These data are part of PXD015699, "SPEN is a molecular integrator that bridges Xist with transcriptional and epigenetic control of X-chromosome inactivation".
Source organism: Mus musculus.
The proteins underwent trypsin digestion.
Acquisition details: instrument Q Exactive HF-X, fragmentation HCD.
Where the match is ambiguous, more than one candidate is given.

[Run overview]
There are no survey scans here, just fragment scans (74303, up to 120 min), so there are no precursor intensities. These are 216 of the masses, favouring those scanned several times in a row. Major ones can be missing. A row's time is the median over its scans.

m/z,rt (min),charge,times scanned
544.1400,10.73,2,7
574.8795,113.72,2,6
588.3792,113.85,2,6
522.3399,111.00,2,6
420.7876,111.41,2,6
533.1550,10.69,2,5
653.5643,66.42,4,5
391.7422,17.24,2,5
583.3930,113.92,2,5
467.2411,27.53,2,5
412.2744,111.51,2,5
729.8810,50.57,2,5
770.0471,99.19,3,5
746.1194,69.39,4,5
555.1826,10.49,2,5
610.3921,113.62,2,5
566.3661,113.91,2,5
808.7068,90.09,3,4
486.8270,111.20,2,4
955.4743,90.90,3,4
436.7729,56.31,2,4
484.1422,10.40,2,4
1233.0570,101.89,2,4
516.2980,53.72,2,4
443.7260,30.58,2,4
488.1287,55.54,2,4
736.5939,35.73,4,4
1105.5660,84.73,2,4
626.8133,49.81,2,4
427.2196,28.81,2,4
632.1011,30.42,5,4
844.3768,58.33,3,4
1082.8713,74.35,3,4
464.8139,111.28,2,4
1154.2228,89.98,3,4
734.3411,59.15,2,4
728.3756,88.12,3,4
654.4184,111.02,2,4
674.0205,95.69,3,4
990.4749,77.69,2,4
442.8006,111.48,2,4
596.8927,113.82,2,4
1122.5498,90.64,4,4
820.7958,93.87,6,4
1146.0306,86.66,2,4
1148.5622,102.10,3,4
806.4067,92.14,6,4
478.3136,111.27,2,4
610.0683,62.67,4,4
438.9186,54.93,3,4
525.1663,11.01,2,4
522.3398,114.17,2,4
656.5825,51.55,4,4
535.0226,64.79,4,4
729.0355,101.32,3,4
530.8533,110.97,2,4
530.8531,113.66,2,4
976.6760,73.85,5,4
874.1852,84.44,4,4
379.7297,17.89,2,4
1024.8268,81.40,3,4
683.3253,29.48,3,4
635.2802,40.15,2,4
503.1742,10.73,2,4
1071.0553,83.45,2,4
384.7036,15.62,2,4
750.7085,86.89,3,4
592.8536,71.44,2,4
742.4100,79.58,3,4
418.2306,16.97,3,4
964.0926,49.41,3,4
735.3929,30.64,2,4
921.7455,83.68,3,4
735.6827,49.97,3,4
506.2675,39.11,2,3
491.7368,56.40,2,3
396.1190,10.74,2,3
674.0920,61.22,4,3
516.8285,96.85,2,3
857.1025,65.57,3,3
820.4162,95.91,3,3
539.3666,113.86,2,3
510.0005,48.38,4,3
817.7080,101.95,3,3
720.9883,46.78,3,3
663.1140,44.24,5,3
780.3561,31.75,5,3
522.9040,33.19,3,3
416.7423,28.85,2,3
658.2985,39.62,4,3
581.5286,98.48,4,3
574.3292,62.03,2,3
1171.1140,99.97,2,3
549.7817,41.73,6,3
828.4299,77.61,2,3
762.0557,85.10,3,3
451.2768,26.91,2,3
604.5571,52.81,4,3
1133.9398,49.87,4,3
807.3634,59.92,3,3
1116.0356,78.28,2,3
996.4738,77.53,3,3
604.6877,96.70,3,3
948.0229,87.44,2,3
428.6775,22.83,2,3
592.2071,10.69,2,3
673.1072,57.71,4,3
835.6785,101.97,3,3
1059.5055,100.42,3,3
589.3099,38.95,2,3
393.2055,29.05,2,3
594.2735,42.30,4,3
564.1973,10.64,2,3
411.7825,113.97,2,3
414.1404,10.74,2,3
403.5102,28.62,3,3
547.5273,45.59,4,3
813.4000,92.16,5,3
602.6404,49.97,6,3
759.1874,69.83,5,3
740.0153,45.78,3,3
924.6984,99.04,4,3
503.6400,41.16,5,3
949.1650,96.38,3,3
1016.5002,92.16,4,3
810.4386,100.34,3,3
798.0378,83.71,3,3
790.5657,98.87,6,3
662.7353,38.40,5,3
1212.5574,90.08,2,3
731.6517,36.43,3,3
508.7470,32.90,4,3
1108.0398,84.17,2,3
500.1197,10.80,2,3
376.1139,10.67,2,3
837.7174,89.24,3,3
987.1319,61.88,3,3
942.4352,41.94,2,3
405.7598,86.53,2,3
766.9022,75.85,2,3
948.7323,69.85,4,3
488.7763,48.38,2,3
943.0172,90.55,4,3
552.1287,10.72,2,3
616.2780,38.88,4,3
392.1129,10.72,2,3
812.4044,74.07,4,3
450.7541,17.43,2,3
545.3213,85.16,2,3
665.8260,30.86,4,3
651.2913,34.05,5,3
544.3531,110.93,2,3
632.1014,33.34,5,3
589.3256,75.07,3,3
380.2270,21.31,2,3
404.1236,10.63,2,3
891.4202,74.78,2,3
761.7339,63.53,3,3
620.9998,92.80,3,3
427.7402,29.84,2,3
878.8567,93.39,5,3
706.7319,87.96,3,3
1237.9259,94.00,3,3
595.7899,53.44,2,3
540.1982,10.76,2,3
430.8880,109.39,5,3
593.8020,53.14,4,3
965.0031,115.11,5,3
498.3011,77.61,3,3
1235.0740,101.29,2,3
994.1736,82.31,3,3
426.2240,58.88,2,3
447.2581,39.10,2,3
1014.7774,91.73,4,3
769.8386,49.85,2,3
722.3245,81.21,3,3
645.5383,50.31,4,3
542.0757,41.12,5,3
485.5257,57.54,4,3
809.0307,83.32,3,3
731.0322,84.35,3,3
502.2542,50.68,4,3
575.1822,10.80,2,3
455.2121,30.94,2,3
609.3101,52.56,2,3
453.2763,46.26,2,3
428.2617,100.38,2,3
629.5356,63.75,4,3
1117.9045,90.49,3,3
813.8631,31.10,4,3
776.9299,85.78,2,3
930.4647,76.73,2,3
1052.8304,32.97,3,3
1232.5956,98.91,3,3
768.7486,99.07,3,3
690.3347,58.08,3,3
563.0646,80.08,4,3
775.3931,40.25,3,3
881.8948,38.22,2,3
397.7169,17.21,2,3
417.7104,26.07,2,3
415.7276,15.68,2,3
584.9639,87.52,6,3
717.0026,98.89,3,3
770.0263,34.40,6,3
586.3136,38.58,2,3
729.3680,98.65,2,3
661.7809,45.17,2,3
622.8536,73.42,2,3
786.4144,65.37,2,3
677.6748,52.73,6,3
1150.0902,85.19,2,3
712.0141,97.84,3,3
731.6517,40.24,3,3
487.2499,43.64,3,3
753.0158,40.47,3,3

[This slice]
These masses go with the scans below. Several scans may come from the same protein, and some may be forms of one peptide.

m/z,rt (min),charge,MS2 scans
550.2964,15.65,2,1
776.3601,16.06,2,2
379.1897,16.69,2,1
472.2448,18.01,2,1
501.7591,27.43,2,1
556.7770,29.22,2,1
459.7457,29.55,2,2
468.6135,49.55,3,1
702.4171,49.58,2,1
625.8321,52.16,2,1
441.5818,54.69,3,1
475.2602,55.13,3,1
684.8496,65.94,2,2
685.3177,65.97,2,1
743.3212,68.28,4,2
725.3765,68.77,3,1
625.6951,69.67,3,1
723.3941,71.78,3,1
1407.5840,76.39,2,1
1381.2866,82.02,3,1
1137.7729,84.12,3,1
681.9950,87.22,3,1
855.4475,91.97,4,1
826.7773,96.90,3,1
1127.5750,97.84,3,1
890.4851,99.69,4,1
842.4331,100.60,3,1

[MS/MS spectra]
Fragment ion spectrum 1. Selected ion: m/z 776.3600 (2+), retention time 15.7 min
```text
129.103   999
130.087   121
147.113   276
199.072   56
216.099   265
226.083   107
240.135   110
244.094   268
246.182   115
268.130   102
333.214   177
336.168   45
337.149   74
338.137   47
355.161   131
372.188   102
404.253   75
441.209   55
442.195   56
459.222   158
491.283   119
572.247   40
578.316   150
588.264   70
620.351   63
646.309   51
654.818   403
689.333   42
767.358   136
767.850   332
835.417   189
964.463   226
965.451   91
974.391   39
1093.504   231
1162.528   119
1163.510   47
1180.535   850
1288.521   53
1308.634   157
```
Rank 1: NEKSEEEQSSASVK, secure
Peaks accounted for:
```text
129.103   999 y1-H2O
130.087   121 y1-NH3
147.113   276 y1
199.072   56 ?
216.099   265 a2
226.083   107 b2-H2O
240.135   110 ?
244.094   268 b2
246.182   115 y2
268.130   102 ?
333.214   177 y3
336.168   45 ?
337.149   74 ?
338.137   47 ?
355.161   131 b3-NH3
372.188   102 b3
404.253   75 y4
441.209   55 b4-H2O
442.195   56 b4-NH3
459.222   158 b4
491.283   119 y5
572.247   40 ?
578.316   150 y6
588.264   70 b5
620.351   63 ?
646.309   51 y12-NH3++
654.818   403 y12++
689.333   42 ?
767.358   136 precursor-H2O++
767.850   332 precursor-NH3++
835.417   189 y8
964.463   226 y9
965.451   91 ?
974.391   39 ?
1093.504   231 y10
1162.528   119 y11-H2O
1163.510   47 y11-NH3
1180.535   850 y11
1288.521   53 b12-H2O
1308.634   157 y12
```

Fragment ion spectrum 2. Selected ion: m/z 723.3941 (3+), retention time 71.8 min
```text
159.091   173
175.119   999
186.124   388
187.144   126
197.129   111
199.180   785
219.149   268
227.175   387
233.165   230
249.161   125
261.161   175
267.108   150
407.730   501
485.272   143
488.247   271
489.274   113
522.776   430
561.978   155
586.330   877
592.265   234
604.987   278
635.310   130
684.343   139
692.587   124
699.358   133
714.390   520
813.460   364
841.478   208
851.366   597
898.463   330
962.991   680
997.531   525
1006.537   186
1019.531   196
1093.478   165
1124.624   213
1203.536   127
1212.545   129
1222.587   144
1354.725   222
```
Rank 1: LLEELQRLETELGRPSER, probable
Peaks accounted for:
```text
159.091   173 ?
175.119   999 y1
186.124   388 ?
187.144   126 ?
197.129   111 ?
199.180   785 a2
219.149   268 ?
227.175   387 b2
233.165   230 ?
249.161   125 ?
261.161   175 ?
267.108   150 ?
407.730   501 y7++
485.272   143 ?
488.247   271 y4
489.274   113 ?
522.776   430 y9++
561.978   155 ?
586.330   877 ?
592.265   234 ?
604.987   278 y15+++
635.310   130 ?
684.343   139 y6-NH3
692.587   124 ?
699.358   133 ?
714.390   520 ?
813.460   364 ?
841.478   208 ?
851.366   597 ?
898.463   330 y15-NH3++
962.991   680 y16-NH3++
997.531   525 b17++
1006.537   186 ?
1019.531   196 y17-NH3++
1093.478   165 ?
1124.624   213 b9
1203.536   127 ?
1212.545   129 ?
1222.587   144 ?
1354.725   222 b11
```

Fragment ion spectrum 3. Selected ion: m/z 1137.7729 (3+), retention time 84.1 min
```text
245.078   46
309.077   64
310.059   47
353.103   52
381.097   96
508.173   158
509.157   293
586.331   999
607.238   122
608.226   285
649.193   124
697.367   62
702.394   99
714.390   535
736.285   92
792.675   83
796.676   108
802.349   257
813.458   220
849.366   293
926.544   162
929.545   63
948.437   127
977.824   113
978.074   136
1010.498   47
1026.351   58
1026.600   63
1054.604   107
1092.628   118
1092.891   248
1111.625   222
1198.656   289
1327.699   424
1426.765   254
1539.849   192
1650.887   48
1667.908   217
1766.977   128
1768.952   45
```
Rank 1: unassigned

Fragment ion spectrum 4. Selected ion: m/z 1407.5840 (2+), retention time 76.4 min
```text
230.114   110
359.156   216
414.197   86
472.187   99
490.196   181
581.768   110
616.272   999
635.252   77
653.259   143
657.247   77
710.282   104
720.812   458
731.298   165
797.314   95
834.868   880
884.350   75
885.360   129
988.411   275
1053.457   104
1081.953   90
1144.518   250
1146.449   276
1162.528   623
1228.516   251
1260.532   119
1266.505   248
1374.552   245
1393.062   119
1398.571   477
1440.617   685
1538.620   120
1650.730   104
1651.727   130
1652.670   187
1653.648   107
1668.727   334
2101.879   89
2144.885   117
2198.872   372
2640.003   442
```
Rank 1: SAAEMYGSSFDLDYDFQRDYYDR, secure
Peaks accounted for:
```text
230.114   110 b3
359.156   216 b4
414.197   86 ?
472.187   99 b5-H2O
490.196   181 b5
581.768   110 ?
616.272   999 y4
635.252   77 b6-H2O
653.259   143 b6
657.247   77 ?
710.282   104 b7
720.812   458 ?
731.298   165 y5
797.314   95 b8
834.868   880 y12++
884.350   75 b9
885.360   129 ?
988.411   275 ?
1053.457   104 ?
1081.953   90 ?
1144.518   250 y8-H2O
1146.449   276 b11
1162.528   623 y8
1228.516   251 y19++
1260.532   119 y9-NH3
1266.505   248 ?
1374.552   245 b13
1393.062   119 ?
1398.571   477 precursor-H2O++
1440.617   685 y10
1538.620   120 y11-NH3
1650.730   104 y12-H2O
1651.727   130 y12-H2O iso1
1652.670   187 ?
1653.648   107 ?
1668.727   334 y12
2101.879   89 ?
2144.885   117 y17-NH3
2198.872   372 ?
2640.003   442 ?
```

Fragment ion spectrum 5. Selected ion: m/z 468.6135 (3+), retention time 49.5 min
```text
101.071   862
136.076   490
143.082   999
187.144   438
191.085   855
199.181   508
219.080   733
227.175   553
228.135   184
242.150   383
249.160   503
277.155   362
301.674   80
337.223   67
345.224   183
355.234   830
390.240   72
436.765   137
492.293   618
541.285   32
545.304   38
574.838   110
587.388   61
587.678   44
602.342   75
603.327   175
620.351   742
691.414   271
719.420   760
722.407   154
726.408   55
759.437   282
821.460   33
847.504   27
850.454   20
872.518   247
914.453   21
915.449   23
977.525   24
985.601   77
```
Rank 1: AALYIIGDKAQLK, secure
Peaks accounted for:
```text
101.071   862 imm(Q)
136.076   490 imm(Y)
143.082   999 b2
187.144   438 ?
191.085   855 ?
199.181   508 ?
219.080   733 ?
227.175   553 ?
228.135   184 ?
242.150   383 ?
249.160   503 ?
277.155   362 ?
301.674   80 ?
337.223   67 ?
345.224   183 ?
355.234   830 ?
390.240   72 LYI internal
436.765   137 y8++
492.293   618 ?
541.285   32 ?
545.304   38 ?
574.838   110 y10++
587.388   61 y5
587.678   44 ?
602.342   75 ?
603.327   175 ?
620.351   742 ?
691.414   271 ?
719.420   760 ?
722.407   154 ?
726.408   55 ?
759.437   282 y7
821.460   33 ?
847.504   27 ?
850.454   20 ?
872.518   247 y8
914.453   21 ?
915.449   23 ?
977.525   24 ?
985.601   77 y9
```
Apparently also in the isolation window: SMVQFIGR/2 at m/z 469.25, with 219.080 (b2) | 345.224 (y3) | 492.293 (y4) | 620.351 (y5) | 719.420 (y6)

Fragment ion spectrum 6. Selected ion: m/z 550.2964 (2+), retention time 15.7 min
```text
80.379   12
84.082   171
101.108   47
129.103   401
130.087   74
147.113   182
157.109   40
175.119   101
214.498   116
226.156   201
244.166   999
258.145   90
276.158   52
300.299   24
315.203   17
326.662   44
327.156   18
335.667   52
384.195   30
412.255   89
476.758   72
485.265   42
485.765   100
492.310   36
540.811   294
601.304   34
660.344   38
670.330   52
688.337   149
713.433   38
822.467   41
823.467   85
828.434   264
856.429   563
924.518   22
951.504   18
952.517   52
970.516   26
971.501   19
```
Rank 1: RGASAASSPAPK, probable
Peaks accounted for:
```text
80.379   12 ?
84.082   171 imm(K-NH3)
101.108   47 imm(K)
129.103   401 y1-H2O
130.087   74 y1-NH3
147.113   182 y1
157.109   40 ?
175.119   101 ?
214.498   116 ?
226.156   201 y2-H2O
244.166   999 y2
258.145   90 ?
276.158   52 ?
300.299   24 ?
315.203   17 y3
326.662   44 ?
327.156   18 ?
335.667   52 b8-H2O++
384.195   30 b9-H2O++
412.255   89 y4
476.758   72 ?
485.265   42 ?
485.765   100 ?
492.310   36 ?
540.811   294 ?
601.304   34 b7
660.344   38 a8
670.330   52 b8-H2O
688.337   149 b8
713.433   38 ?
822.467   41 ?
823.467   85 ?
828.434   264 a10
856.429   563 b10
924.518   22 ?
951.504   18 ?
952.517   52 ?
970.516   26 ?
971.501   19 ?
```

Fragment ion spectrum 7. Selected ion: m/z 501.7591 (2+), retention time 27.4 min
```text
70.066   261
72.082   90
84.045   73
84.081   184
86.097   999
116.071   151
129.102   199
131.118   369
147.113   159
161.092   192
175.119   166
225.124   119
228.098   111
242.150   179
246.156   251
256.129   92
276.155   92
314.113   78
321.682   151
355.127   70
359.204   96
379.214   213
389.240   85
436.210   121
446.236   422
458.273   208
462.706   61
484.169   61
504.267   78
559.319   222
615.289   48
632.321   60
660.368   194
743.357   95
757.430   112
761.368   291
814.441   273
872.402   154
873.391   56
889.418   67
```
Rank 1: LQEQDLEK, secure
Peaks accounted for:
```text
70.066   261 ?
72.082   90 ?
84.045   73 imm(E-H2O)
84.081   184 imm(K-NH3)
86.097   999 imm(L/I)
116.071   151 ?
129.102   199 y1-H2O
131.118   369 ?
147.113   159 y1
161.092   192 ?
175.119   166 ?
225.124   119 b2-NH3
228.098   111 ?
242.150   179 b2
246.156   251 ?
256.129   92 ?
276.155   92 y2
314.113   78 ?
321.682   151 ?
355.127   70 ?
359.204   96 ?
379.214   213 ?
389.240   85 y3
436.210   121 y7-H2O++
446.236   422 ?
458.273   208 ?
462.706   61 ?
484.169   61 ?
504.267   78 y4
559.319   222 ?
615.289   48 ?
632.321   60 y5
660.368   194 ?
743.357   95 y6-H2O
757.430   112 ?
761.368   291 y6
814.441   273 ?
872.402   154 y7-NH3
873.391   56 ?
889.418   67 ?
```

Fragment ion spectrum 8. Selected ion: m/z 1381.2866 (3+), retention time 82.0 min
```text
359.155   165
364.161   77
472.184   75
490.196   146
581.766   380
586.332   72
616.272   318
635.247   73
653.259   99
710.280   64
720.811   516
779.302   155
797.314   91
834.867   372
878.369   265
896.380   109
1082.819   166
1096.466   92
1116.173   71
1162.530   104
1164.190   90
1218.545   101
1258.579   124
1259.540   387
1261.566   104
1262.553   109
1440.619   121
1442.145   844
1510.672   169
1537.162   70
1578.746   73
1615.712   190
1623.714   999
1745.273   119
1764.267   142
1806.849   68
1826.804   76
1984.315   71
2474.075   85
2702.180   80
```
Rank 1: SAAEMYGSVPEHPSPSPLLSSSFDLDYDFQRDYYDR, probable
Peaks accounted for:
```text
359.155   165 b4
364.161   77 PEH internal
472.184   75 b5-H2O
490.196   146 b5
581.766   380 y8++
586.332   72 ?
616.272   318 y4
635.247   73 b6-H2O
653.259   99 b6
710.280   64 b7
720.811   516 y10++
779.302   155 b8-H2O
797.314   91 b8
834.867   372 y12++
878.369   265 b9-H2O
896.380   109 b9
1082.819   166 ?
1096.466   92 y17++
1116.173   71 ?
1162.530   104 y8
1164.190   90 ?
1218.545   101 ?
1258.579   124 ?
1259.540   387 b12
1261.566   104 ?
1262.553   109 ?
1440.619   121 y10
1442.145   844 y24++
1510.672   169 y25++
1537.162   70 ?
1578.746   73 ?
1615.712   190 ?
1623.714   999 y27++
1745.273   119 y30++
1764.267   142 ?
1806.849   68 ?
1826.804   76 y31++
1984.315   71 ?
2474.075   85 b24
2702.180   80 b26
```

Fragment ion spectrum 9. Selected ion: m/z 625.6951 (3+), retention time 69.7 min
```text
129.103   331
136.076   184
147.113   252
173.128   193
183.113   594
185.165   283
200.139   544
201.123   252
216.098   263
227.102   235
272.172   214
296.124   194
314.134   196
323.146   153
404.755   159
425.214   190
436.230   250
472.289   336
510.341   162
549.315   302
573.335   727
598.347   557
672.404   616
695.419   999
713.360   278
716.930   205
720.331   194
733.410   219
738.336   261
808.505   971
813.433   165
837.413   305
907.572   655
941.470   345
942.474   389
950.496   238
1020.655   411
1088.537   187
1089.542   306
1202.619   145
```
Rank 1: QVTNPESVLVIGQHILK, probable
Peaks accounted for:
```text
129.103   331 y1-H2O
136.076   184 ?
147.113   252 y1
173.128   193 ?
183.113   594 ?
185.165   283 ?
200.139   544 a2
201.123   252 ?
216.098   263 ?
227.102   235 ?
272.172   214 ?
296.124   194 PES-H2O internal
314.134   196 PES internal
323.146   153 GQH internal
404.755   159 y7++
425.214   190 b4-H2O
436.230   250 IGQH internal
472.289   336 ?
510.341   162 y4
549.315   302 ?
573.335   727 ?
598.347   557 ?
672.404   616 ?
695.419   999 y6
713.360   278 ?
716.930   205 y13++
720.331   194 ?
733.410   219 ?
738.336   261 b7-H2O
808.505   971 y7
813.433   165 ?
837.413   305 b8-H2O
907.572   655 y8
941.470   345 ?
942.474   389 ?
950.496   238 b9-H2O
1020.655   411 y9
1088.537   187 ?
1089.542   306 ?
1202.619   145 ?
```

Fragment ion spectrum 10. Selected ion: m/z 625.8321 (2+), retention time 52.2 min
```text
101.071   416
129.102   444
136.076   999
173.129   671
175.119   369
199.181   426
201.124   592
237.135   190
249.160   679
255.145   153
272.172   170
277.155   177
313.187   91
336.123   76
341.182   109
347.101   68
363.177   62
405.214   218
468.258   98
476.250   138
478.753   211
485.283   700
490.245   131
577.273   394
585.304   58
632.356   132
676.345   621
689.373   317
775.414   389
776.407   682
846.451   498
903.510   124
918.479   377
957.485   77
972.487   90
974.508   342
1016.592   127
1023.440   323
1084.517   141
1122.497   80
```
Rank 1: YLQAVVSSMPR, secure
Peaks accounted for:
```text
101.071   416 imm(Q)
129.102   444 ?
136.076   999 imm(Y)
173.129   671 ?
175.119   369 y1
199.181   426 ?
201.124   592 ?
237.135   190 ?
249.160   679 a2
255.145   153 y2-NH3
272.172   170 y2
277.155   177 b2
313.187   91 LQA internal
336.123   76 ?
341.182   109 ?
347.101   68 ?
363.177   62 ?
405.214   218 b3
468.258   98 ?
476.250   138 b4
478.753   211 y9-H2O++
485.283   700 ?
490.245   131 y4
577.273   394 y5
585.304   58 ?
632.356   132 ?
676.345   621 y6
689.373   317 ?
775.414   389 y7
776.407   682 ?
846.451   498 y8
903.510   124 ?
918.479   377 ?
957.485   77 y9-NH3
972.487   90 ?
974.508   342 y9
1016.592   127 ?
1023.440   323 ?
1084.517   141 ?
1122.497   80 ?
```

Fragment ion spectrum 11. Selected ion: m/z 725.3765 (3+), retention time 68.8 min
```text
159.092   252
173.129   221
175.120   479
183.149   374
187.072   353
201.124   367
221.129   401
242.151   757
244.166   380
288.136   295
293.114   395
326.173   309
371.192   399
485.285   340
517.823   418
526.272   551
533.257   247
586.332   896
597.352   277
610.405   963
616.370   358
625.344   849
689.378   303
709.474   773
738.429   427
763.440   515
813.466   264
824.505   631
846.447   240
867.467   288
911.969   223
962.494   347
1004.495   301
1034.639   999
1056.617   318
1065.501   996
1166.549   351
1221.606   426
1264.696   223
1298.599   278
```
Rank 1: RSGPQVIENDSDLFVDLAAK, probable
Peaks accounted for:
```text
159.092   252 ?
173.129   221 ?
175.120   479 ?
183.149   374 ?
187.072   353 ?
201.124   367 y2-NH3
221.129   401 ?
242.151   757 ?
244.166   380 ?
288.136   295 ?
293.114   395 ?
326.173   309 ?
371.192   399 DLAA internal
485.285   340 ?
517.823   418 ?
526.272   551 b5
533.257   247 ?
586.332   896 ?
597.352   277 a6
610.405   963 ?
616.370   358 y6
625.344   849 b6
689.378   303 ?
709.474   773 ?
738.429   427 b7
763.440   515 y7
813.466   264 ?
824.505   631 ?
846.447   240 ?
867.467   288 b8
911.969   223 ?
962.494   347 ?
1004.495   301 ?
1034.639   999 ?
1056.617   318 ?
1065.501   996 ?
1166.549   351 b11-NH3
1221.606   426 ?
1264.696   223 ?
1298.599   278 b12
```

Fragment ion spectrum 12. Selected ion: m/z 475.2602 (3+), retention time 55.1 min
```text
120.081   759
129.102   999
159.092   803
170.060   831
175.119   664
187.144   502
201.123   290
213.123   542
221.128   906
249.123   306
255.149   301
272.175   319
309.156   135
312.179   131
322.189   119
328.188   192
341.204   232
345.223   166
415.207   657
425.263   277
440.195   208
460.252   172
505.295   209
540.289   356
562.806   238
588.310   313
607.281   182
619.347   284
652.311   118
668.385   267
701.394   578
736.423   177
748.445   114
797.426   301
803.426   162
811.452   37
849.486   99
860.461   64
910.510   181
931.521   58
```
Rank 1: WLDVIEKDLHR, secure
Peaks accounted for:
```text
120.081   759 ?
129.102   999 ?
159.092   803 imm(W)
170.060   831 ?
175.119   664 y1
187.144   502 ?
201.123   290 ?
213.123   542 ?
221.128   906 ?
249.123   306 ?
255.149   301 ?
272.175   319 a2
309.156   135 ?
312.179   131 y2
322.189   119 ?
328.188   192 LDV internal
341.204   232 ?
345.223   166 ?
415.207   657 ?
425.263   277 y3
440.195   208 ?
460.252   172 ?
505.295   209 y8++
540.289   356 y4
562.806   238 y9++
588.310   313 ?
607.281   182 ?
619.347   284 y10++
652.311   118 ?
668.385   267 y5
701.394   578 ?
736.423   177 ?
748.445   114 ?
797.426   301 y6
803.426   162 ?
811.452   37 ?
849.486   99 ?
860.461   64 ?
910.510   181 y7
931.521   58 ?
```

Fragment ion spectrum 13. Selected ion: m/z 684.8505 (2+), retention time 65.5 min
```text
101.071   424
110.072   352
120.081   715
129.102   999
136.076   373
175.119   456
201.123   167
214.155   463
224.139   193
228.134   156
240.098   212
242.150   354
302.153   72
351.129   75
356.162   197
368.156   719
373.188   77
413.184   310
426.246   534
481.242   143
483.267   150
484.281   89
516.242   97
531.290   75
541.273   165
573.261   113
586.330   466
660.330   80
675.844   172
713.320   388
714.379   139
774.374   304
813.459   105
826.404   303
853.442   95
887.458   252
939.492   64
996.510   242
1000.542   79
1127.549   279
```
Rank 1: QLMGLLGDDGPPR, secure
Peaks accounted for:
```text
101.071   424 a1
110.072   352 ?
120.081   715 ?
129.102   999 ?
136.076   373 ?
175.119   456 y1
201.123   167 ?
214.155   463 a2
224.139   193 b2-H2O
228.134   156 ?
240.098   212 ?
242.150   354 b2
302.153   72 LMG internal
351.129   75 ?
356.162   197 b3-NH3
368.156   719 ?
373.188   77 b3
413.184   310 b4-NH3
426.246   534 y4
481.242   143 ?
483.267   150 ?
484.281   89 ?
516.242   97 ?
531.290   75 ?
541.273   165 y5
573.261   113 ?
586.330   466 ?
660.330   80 ?
675.844   172 precursor-H2O++
713.320   388 y7
714.379   139 ?
774.374   304 ?
813.459   105 ?
826.404   303 y8
853.442   95 ?
887.458   252 ?
939.492   64 y9
996.510   242 y10
1000.542   79 ?
1127.549   279 y11
```

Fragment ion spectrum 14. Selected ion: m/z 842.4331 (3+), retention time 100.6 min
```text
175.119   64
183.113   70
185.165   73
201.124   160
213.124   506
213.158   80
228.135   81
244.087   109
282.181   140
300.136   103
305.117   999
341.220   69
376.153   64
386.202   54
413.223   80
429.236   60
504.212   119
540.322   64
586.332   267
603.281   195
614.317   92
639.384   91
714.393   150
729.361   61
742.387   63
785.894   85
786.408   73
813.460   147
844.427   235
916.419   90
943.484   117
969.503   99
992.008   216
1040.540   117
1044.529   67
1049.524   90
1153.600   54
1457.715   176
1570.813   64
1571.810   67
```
Rank 1: LSVENPMALLGGDALKFSEMFQK, probable
Peaks accounted for:
```text
175.119   64 ?
183.113   70 b2-H2O
185.165   73 ?
201.124   160 b2
213.124   506 ?
213.158   80 ?
228.135   81 LGG internal
244.087   109 ?
282.181   140 b3-H2O
300.136   103 PMA internal
305.117   999 ?
341.220   69 LLGG internal
376.153   64 ?
386.202   54 ?
413.223   80 PMAL internal
429.236   60 b4
504.212   119 ?
540.322   64 ?
586.332   267 ?
603.281   195 ?
614.317   92 ?
639.384   91 ?
714.393   150 ?
729.361   61 y13++
742.387   63 ?
785.894   85 y14++
786.408   73 ?
813.460   147 ?
844.427   235 ?
916.419   90 y7
943.484   117 y17++
969.503   99 ?
992.008   216 y18++
1040.540   117 ?
1044.529   67 y8
1049.524   90 ?
1153.600   54 ?
1457.715   176 y13
1570.813   64 y14
1571.810   67 y14 iso1
```

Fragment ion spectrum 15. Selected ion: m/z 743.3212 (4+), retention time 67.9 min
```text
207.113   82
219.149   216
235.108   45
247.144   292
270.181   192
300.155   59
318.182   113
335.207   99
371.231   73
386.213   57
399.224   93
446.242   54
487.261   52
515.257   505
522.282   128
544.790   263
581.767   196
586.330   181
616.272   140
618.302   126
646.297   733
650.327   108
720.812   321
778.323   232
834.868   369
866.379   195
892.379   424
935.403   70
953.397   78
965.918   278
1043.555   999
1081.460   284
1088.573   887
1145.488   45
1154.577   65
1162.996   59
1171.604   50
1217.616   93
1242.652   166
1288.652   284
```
Against scan 4, the neutral mass is about 156.10 Da heavier. The peaks in common include that scan's y4 and y12++. Shifted by that mass: scan 4's b3 to 386.213 (b4 here), b4 to 515.257 (b5 here), b5 to 646.297 (b6 here), b7 to 866.379 (b8 here).
Rank 1: RSAAEMYGSSFDLDYDFQRDYYDR, secure
Peaks accounted for:
```text
207.113   82 SF-CO internal
219.149   216 ?
235.108   45 SF internal
247.144   292 ?
270.181   192 ?
300.155   59 ?
318.182   113 ?
335.207   99 ?
371.231   73 ?
386.213   57 b4
399.224   93 ?
446.242   54 ?
487.261   52 a5
515.257   505 b5
522.282   128 ?
544.790   263 ?
581.767   196 y8++
586.330   181 ?
616.272   140 y4
618.302   126 a6
646.297   733 b6
650.327   108 ?
720.812   321 y10++
778.323   232 y11++
834.868   369 y12++
866.379   195 b8
892.379   424 y13++
935.403   70 b9-H2O
953.397   78 ?
965.918   278 y14++
1043.555   999 ?
1081.460   284 y17++
1088.573   887 ?
1145.488   45 y8-NH3
1154.577   65 ?
1162.996   59 y18++
1171.604   50 ?
1217.616   93 ?
1242.652   166 ?
1288.652   284 ?
```

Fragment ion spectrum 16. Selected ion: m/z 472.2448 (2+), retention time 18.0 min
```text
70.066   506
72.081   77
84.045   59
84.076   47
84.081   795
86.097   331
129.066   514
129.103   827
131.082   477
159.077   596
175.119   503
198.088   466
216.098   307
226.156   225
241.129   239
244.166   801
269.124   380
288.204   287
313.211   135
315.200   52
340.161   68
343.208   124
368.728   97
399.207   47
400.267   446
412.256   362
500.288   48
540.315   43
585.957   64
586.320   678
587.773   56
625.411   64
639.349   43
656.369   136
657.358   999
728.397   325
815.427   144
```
Compared with scan 6, this peptide measures about 156.10 Da lighter. The peaks in common include scan 6's y2, y3 and y4.
Rank 1: GASAASSPAPK, secure
Peaks accounted for:
```text
70.066   506 imm(P)
72.081   77 ?
84.045   59 ?
84.076   47 ?
84.081   795 imm(K-NH3)
86.097   331 ?
129.066   514 b2
129.103   827 y1-H2O
131.082   477 AS-CO internal
159.077   596 AS internal
175.119   503 ?
198.088   466 b3-H2O
216.098   307 b3
226.156   225 y2-H2O
241.129   239 ?
244.166   801 y2
269.124   380 b4-H2O
288.204   287 ?
313.211   135 ?
315.200   52 y3
340.161   68 b5-H2O
343.208   124 ?
368.728   97 ?
399.207   47 ?
400.267   446 ?
412.256   362 y4
500.288   48 ?
540.315   43 ?
585.957   64 ?
586.320   678 y6
587.773   56 ?
625.411   64 ?
639.349   43 y7-H2O
656.369   136 ?
657.358   999 y7
728.397   325 y8
815.427   144 y9
```

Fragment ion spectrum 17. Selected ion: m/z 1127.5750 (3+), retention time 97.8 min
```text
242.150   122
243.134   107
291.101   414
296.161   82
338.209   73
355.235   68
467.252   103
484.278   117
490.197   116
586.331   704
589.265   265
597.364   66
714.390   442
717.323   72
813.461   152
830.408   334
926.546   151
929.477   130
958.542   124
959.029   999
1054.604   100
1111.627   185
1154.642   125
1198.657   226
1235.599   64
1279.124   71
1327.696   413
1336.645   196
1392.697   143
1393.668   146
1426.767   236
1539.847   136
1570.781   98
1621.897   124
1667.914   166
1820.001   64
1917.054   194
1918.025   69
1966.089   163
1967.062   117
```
Rank 1: QILEILNSTGVEYETFDILEDEEVRQGLK, probable
Peaks accounted for:
```text
242.150   122 b2
243.134   107 ?
291.101   414 ?
296.161   82 ?
338.209   73 b3-NH3
355.235   68 b3
467.252   103 b4-NH3
484.278   117 b4
490.197   116 ?
586.331   704 ?
589.265   265 ?
597.364   66 b5
714.390   442 ?
717.323   72 ?
813.461   152 ?
830.408   334 ?
926.546   151 ?
929.477   130 ?
958.542   124 y8
959.029   999 ?
1054.604   100 ?
1111.627   185 ?
1154.642   125 ?
1198.657   226 ?
1235.599   64 y21++
1279.124   71 y22++
1327.696   413 ?
1336.645   196 ?
1392.697   143 y24++
1393.668   146 ?
1426.767   236 ?
1539.847   136 ?
1570.781   98 ?
1621.897   124 ?
1667.914   166 ?
1820.001   64 ?
1917.054   194 ?
1918.025   69 ?
1966.089   163 ?
1967.062   117 ?
```

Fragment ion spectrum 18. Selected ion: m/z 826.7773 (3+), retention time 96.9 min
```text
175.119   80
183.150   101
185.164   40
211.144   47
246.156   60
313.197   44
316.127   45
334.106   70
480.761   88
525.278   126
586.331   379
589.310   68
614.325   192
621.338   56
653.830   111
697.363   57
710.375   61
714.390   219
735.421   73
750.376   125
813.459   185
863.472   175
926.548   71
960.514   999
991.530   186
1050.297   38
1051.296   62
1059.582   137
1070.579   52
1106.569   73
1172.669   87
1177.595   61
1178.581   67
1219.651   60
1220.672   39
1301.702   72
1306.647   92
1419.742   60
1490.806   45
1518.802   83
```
Rank 1: GVRPDPLQQWELVPIEVFEAR, secure
Peaks accounted for:
```text
175.119   80 y1
183.150   101 PL-CO internal
185.164   40 ?
211.144   47 PL internal
246.156   60 y2
313.197   44 b3
316.127   45 WE internal
334.106   70 ?
480.761   88 y8++
525.278   126 b5
586.331   379 ?
589.310   68 b10++
614.325   192 ?
621.338   56 y5
653.830   111 b11++
697.363   57 ?
710.375   61 b12++
714.390   219 ?
735.421   73 b7
750.376   125 y6
813.459   185 ?
863.472   175 b8
926.548   71 ?
960.514   999 y8
991.530   186 b9
1050.297   38 ?
1051.296   62 ?
1059.582   137 y9
1070.579   52 ?
1106.569   73 ?
1172.669   87 y10
1177.595   61 b10
1178.581   67 ?
1219.651   60 ?
1220.672   39 ?
1301.702   72 y11
1306.647   92 b11
1419.742   60 b12
1490.806   45 a13
1518.802   83 b13
```

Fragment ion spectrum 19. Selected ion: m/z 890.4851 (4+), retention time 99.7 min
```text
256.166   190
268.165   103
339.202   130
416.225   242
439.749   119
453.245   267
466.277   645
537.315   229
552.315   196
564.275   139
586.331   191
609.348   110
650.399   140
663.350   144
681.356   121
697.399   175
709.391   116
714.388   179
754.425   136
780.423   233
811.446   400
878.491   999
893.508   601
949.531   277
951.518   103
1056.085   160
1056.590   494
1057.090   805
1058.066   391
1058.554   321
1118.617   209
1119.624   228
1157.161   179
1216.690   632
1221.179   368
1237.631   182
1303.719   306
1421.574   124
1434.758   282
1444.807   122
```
Rank 1: AIALGEGPALPAGVQVPTGPQTVMSPGLAPMLAPPPR, probable
Peaks accounted for:
```text
256.166   190 b3
268.165   103 PGL internal
339.202   130 GPAL internal
416.225   242 ?
439.749   119 y8++
453.245   267 PAGVQ internal
466.277   645 y4
537.315   229 y5
552.315   196 PAGVQV internal
564.275   139 ?
586.331   191 ?
609.348   110 ?
650.399   140 y6
663.350   144 ?
681.356   121 ?
697.399   175 ?
709.391   116 b8
714.388   179 ?
754.425   136 ?
780.423   233 b9
811.446   400 ?
878.491   999 y8
893.508   601 b10
949.531   277 y9
951.518   103 ?
1056.085   160 ?
1056.590   494 ?
1057.090   805 ?
1058.066   391 y21++
1058.554   321 ?
1118.617   209 b13
1119.624   228 y11
1157.161   179 ?
1216.690   632 y12
1221.179   368 ?
1237.631   182 ?
1303.719   306 y13
1421.574   124 ?
1434.758   282 y14
1444.807   122 b16
```

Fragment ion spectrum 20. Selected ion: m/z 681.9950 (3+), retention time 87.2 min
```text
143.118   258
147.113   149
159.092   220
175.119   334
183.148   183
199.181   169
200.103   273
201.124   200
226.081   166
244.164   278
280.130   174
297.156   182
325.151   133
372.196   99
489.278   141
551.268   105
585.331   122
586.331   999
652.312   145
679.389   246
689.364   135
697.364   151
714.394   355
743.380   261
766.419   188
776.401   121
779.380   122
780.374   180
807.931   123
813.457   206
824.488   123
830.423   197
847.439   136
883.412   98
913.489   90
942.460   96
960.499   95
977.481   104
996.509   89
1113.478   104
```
Rank 1: AQFPFGGLLDSMQTSETSK, probable
Peaks accounted for:
```text
143.118   258 ?
147.113   149 y1
159.092   220 ?
175.119   334 ?
183.148   183 ?
199.181   169 ?
200.103   273 b2
201.124   200 ?
226.081   166 ?
244.164   278 ?
280.130   174 ?
297.156   182 ?
325.151   133 ?
372.196   99 ?
489.278   141 ?
551.268   105 y5
585.331   122 ?
586.331   999 ?
652.312   145 y6
679.389   246 ?
689.364   135 ?
697.364   151 ?
714.394   355 ?
743.380   261 ?
766.419   188 ?
776.401   121 ?
779.380   122 ?
780.374   180 y7
807.931   123 ?
813.457   206 ?
824.488   123 ?
830.423   197 ?
847.439   136 ?
883.412   98 ?
913.489   90 b9-H2O
942.460   96 ?
960.499   95 ?
977.481   104 ?
996.509   89 ?
1113.478   104 y10
```

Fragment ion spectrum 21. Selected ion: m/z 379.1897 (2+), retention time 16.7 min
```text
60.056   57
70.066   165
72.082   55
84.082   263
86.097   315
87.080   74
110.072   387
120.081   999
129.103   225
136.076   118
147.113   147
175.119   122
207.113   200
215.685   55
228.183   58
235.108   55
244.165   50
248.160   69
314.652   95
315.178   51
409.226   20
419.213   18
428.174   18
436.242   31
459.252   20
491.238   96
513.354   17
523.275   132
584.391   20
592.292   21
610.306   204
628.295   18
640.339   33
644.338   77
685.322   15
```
Rank 1: FSSSTTK, secure
Peaks accounted for:
```text
60.056   57 ?
70.066   165 ?
72.082   55 ?
84.082   263 imm(K-NH3)
86.097   315 ?
87.080   74 ?
110.072   387 ?
120.081   999 imm(F)
129.103   225 y1-H2O
136.076   118 ?
147.113   147 y1
175.119   122 ?
207.113   200 a2
215.685   55 ?
228.183   58 ?
235.108   55 b2
244.165   50 ?
248.160   69 y2
314.652   95 ?
315.178   51 ?
409.226   20 ?
419.213   18 y4-NH3
428.174   18 ?
436.242   31 y4
459.252   20 ?
491.238   96 ?
513.354   17 ?
523.275   132 y5
584.391   20 ?
592.292   21 y6-H2O
610.306   204 y6
628.295   18 ?
640.339   33 ?
644.338   77 ?
685.322   15 ?
```

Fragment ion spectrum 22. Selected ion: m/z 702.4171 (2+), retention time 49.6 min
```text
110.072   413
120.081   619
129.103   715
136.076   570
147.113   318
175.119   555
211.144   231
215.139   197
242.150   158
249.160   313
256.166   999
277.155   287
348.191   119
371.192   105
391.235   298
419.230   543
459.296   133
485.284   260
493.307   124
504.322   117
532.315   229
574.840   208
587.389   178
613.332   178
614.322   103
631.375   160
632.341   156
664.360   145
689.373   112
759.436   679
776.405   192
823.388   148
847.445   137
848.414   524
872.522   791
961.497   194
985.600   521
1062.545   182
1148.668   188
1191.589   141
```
Same neutral mass as scan 5, at another charge and at about the same time. Recurring here: scan 5's y5, y7, y8, y9 and y10++.
Rank 1: AALYIIGDKAQLK, secure
Peaks accounted for:
```text
110.072   413 ?
120.081   619 ?
129.103   715 y1-H2O
136.076   570 imm(Y)
147.113   318 y1
175.119   555 ?
211.144   231 ?
215.139   197 ?
242.150   158 QL internal
249.160   313 LY-CO internal
256.166   999 b3
277.155   287 LY internal
348.191   119 ALY internal
371.192   105 ?
391.235   298 a4
419.230   543 b4
459.296   133 y4
485.284   260 ?
493.307   124 y9++
504.322   117 a5
532.315   229 b5
574.840   208 y10++
587.389   178 y5
613.332   178 ?
614.322   103 ?
631.375   160 y11++
632.341   156 ?
664.360   145 ?
689.373   112 ?
759.436   679 y7
776.405   192 ?
823.388   148 ?
847.445   137 ?
848.414   524 ?
872.522   791 y8
961.497   194 ?
985.600   521 y9
1062.545   182 ?
1148.668   188 y10
1191.589   141 ?
```
Apparently also in the isolation window: LTETLSEDTLAGR/2 at m/z 703.36, with 175.119 (y1) | 215.139 (b2) | 632.341 (y6) | 848.414 (y8) | 961.497 (y9) | 1062.545 (y10) | 1191.589 (y11)

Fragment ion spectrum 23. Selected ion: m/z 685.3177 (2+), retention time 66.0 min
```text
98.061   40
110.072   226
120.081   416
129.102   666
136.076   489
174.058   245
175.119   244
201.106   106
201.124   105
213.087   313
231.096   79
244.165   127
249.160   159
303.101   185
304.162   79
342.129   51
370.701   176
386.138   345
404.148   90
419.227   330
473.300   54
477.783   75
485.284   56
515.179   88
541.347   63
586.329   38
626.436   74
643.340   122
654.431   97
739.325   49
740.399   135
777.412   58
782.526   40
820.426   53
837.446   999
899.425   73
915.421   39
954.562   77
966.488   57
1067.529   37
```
Rank 1: [Acetyl]-METEPPPLEER, secure
Peaks accounted for:
```text
98.061   40 ?
110.072   226 ?
120.081   416 ?
129.102   666 ?
136.076   489 ?
174.058   245 b1
175.119   244 y1
201.106   106 ?
201.124   105 ?
213.087   313 ET-H2O internal
231.096   79 ET internal
244.165   127 ?
249.160   159 ?
303.101   185 b2
304.162   79 y2
342.129   51 ?
370.701   176 y6++
386.138   345 b3-H2O
404.148   90 b3
419.227   330 y7++
473.300   54 ?
477.783   75 ?
485.284   56 ?
515.179   88 b4-H2O
541.347   63 ?
586.329   38 ?
626.436   74 ?
643.340   122 y5
654.431   97 ?
739.325   49 ?
740.399   135 y6
777.412   58 ?
782.526   40 ?
820.426   53 y7-NH3
837.446   999 y7
899.425   73 ?
915.421   39 ?
954.562   77 ?
966.488   57 y8
1067.529   37 y9
```

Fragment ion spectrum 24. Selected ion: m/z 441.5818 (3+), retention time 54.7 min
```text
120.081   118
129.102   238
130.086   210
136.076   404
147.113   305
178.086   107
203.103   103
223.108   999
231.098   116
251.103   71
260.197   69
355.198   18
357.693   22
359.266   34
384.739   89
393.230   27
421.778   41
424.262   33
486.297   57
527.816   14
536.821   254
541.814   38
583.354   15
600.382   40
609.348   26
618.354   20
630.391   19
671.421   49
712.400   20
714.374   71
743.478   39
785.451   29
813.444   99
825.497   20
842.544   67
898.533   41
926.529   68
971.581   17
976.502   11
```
Rank 1: SYTEVIRDVIK, secure
Peaks accounted for:
```text
120.081   118 ?
129.102   238 y1-H2O
130.086   210 y1-NH3
136.076   404 imm(Y)
147.113   305 y1
178.086   107 ?
203.103   103 TE-CO internal
223.108   999 a2
231.098   116 TE internal
251.103   71 b2
260.197   69 y2
355.198   18 ?
357.693   22 ?
359.266   34 y3
384.739   89 ?
393.230   27 ?
421.778   41 y7++
424.262   33 ?
486.297   57 y8++
527.816   14 y9-H2O++
536.821   254 y9++
541.814   38 ?
583.354   15 ?
600.382   40 ?
609.348   26 y10-H2O++
618.354   20 y10++
630.391   19 y5
671.421   49 ?
712.400   20 ?
714.374   71 ?
743.478   39 y6
785.451   29 ?
813.444   99 ?
825.497   20 ?
842.544   67 y7
898.533   41 ?
926.529   68 ?
971.581   17 y8
976.502   11 ?
```

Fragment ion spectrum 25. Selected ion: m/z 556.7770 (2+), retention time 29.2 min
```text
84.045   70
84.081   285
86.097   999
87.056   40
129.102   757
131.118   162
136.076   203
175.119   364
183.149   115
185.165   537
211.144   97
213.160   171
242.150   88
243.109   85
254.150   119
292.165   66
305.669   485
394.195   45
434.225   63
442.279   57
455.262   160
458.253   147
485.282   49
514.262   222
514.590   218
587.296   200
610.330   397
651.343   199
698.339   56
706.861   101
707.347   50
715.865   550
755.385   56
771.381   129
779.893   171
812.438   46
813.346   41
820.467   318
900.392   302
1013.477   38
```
Rank 1: VLSDTYSAEK, probable
Peaks accounted for:
```text
84.045   70 imm(E-H2O)
84.081   285 imm(K-NH3)
86.097   999 imm(L/I)
87.056   40 ?
129.102   757 y1-H2O
131.118   162 ?
136.076   203 imm(Y)
175.119   364 ?
183.149   115 ?
185.165   537 a2
211.144   97 ?
213.160   171 b2
242.150   88 ?
243.109   85 ?
254.150   119 ?
292.165   66 ?
305.669   485 ?
394.195   45 ?
434.225   63 y4
442.279   57 ?
455.262   160 ?
458.253   147 ?
485.282   49 ?
514.262   222 ?
514.590   218 ?
587.296   200 ?
610.330   397 ?
651.343   199 ?
698.339   56 y6
706.861   101 ?
707.347   50 ?
715.865   550 ?
755.385   56 ?
771.381   129 ?
779.893   171 ?
812.438   46 ?
813.346   41 ?
820.467   318 ?
900.392   302 y8
1013.477   38 y9
```

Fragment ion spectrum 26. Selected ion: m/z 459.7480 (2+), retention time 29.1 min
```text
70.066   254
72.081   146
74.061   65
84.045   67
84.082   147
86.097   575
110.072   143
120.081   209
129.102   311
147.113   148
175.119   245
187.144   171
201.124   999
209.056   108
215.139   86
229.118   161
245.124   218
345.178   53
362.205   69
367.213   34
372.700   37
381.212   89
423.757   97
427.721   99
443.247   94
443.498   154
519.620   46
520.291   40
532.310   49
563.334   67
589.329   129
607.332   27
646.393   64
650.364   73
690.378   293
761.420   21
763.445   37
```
Rank 1: DITGAVQSK, secure
Peaks accounted for:
```text
70.066   254 ?
72.081   146 imm(V)
74.061   65 imm(T)
84.045   67 imm(Q-NH3)
84.082   147 imm(K-NH3)
86.097   575 imm(L/I)
110.072   143 ?
120.081   209 ?
129.102   311 y1-H2O
147.113   148 y1
175.119   245 ?
187.144   171 IT-CO internal
201.124   999 a2
209.056   108 ?
215.139   86 IT internal
229.118   161 b2
245.124   218 ?
345.178   53 y3-NH3
362.205   69 y3
367.213   34 ?
372.700   37 ?
381.212   89 ?
423.757   97 ?
427.721   99 ?
443.247   94 ?
443.498   154 ?
519.620   46 ?
520.291   40 ?
532.310   49 y5
563.334   67 ?
589.329   129 y6
607.332   27 ?
646.393   64 ?
650.364   73 ?
690.378   293 y7
761.420   21 ?
763.445   37 ?
```

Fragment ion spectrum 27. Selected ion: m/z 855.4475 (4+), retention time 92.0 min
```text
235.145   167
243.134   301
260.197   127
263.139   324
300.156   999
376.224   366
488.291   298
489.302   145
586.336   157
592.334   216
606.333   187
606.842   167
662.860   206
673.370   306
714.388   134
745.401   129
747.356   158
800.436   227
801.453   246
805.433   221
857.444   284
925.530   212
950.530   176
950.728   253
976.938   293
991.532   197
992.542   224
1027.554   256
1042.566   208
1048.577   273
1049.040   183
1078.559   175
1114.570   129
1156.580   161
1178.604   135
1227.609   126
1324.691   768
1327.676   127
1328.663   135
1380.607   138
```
Rank 1: VYLLPDGREEGVGGSGGGPALLPAEGAVFLTTYR, uncertain
Peaks accounted for:
```text
235.145   167 a2
243.134   301 ?
260.197   127 ?
263.139   324 b2
300.156   999 ?
376.224   366 b3
488.291   298 ?
489.302   145 b4
586.336   157 ?
592.334   216 ?
606.333   187 ?
606.842   167 ?
662.860   206 y12++
673.370   306 ?
714.388   134 ?
745.401   129 ?
747.356   158 ?
800.436   227 y6
801.453   246 ?
805.433   221 ?
857.444   284 ?
925.530   212 ?
950.530   176 ?
950.728   253 ?
976.938   293 ?
991.532   197 ?
992.542   224 ?
1027.554   256 y9
1042.566   208 ?
1048.577   273 ?
1049.040   183 ?
1078.559   175 ?
1114.570   129 ?
1156.580   161 y10
1178.604   135 ?
1227.609   126 ?
1324.691   768 y12
1327.676   127 ?
1328.663   135 b12
1380.607   138 ?
```

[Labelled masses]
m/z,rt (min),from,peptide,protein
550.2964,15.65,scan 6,RGASAASSPAPK,H1f10
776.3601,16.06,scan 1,NEKSEEEQSSASVK,Hnrnpc
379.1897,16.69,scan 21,FSSSTTK,Utf1 (or a close relative)
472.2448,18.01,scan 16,GASAASSPAPK,H1f10
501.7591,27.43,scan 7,LQEQDLEK,Haus4 (or a close relative)
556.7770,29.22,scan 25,VLSDTYSAEK,Haus4
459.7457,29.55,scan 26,DITGAVQSK,Ncoa6
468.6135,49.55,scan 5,AALYIIGDKAQLK,Sbf1
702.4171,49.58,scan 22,AALYIIGDKAQLK,Sbf1
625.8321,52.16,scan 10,YLQAVVSSMPR,Sbf1
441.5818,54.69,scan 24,SYTEVIRDVIK,Snrnp48
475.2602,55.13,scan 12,WLDVIEKDLHR,Tbc1d10b
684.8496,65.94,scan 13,QLMGLLGDDGPPR,Utf1
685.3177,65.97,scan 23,[Acetyl]-METEPPPLEER,Snrnp48
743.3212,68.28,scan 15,RSAAEMYGSSFDLDYDFQRDYYDR,a variant or close relative of Hnrnpc
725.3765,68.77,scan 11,RSGPQVIENDSDLFVDLAAK,Snrnp48
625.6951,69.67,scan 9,QVTNPESVLVIGQHILK,Yars2
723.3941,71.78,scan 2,LLEELQRLETELGRPSER,Sbf1
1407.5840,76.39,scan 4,SAAEMYGSSFDLDYDFQRDYYDR,a variant or close relative of Hnrnpc
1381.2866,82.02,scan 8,SAAEMYGSVPEHPSPSPLLSSSFDLDYDFQRDYYDR,Hnrnpc
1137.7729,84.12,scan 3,unlabelled,-
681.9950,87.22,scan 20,AQFPFGGLLDSMQTSETSK,Sall3
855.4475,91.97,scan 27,VYLLPDGREEGVGGSGGGPALLPAEGAVFLTTYR (uncertain),"Sbf1, if the peptide is right"
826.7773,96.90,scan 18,GVRPDPLQQWELVPIEVFEAR,Sbf1
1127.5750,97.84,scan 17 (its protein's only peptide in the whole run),QILEILNSTGVEYETFDILEDEEVRQGLK,Glrx3 (rests on one peptide)
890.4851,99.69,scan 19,AIALGEGPALPAGVQVPTGPQTVMSPGLAPMLAPPPR,Sall3
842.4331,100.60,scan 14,LSVENPMALLGGDALKFSEMFQK,Sall3

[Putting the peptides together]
- Scans 1, 4, 8 and 15: 4 peptides of Heterogeneous nuclear ribonucleoproteins C1/C2 (Hnrnpc, Q9Z204) or of its close relatives.
- Scans 2, 5, 10, 18 and 22: 4 peptides of Myotubularin-related protein 5 (Sbf1, Q6ZPE2). These scans cover residues 1244-1254, 1324-1357 and 1653-1670 of its 1867 residues. Scan 27 may belong here too.
- Scans 6 and 16: 2 peptides of H1.10 linker histone (H1f10, A0A991ENW0). These scans cover residues 178-189 of its 239 residues.
- Scans 7 and 25: 2 peptides of HAUS augmin-like complex subunit 4 (Haus4, Q8BFT2). These scans cover residues 286-295 and 312-319 of its 363 residues. 1 of the peptides could also come from a close relative.
- Scans 11, 23 and 24: 3 peptides of U11/U12 small nuclear ribonucleoprotein 48 kDa protein (Snrnp48, Q9D361). These scans cover residues 1-11, 176-195 and 236-246 of its 337 residues.
- Scans 13 and 21: 2 peptides of Undifferentiated embryonic cell transcription factor 1 (Utf1, Q6J1H4). These scans cover residues 142-154 and 204-210 of its 339 residues. 1 of the peptides could also come from a close relative.
- Scans 14, 19 and 20: 3 peptides of Sal-like protein 3 (Sall3, Q62255). These scans cover residues 658-676, 1091-1127 and 1196-1218 of its 1320 residues.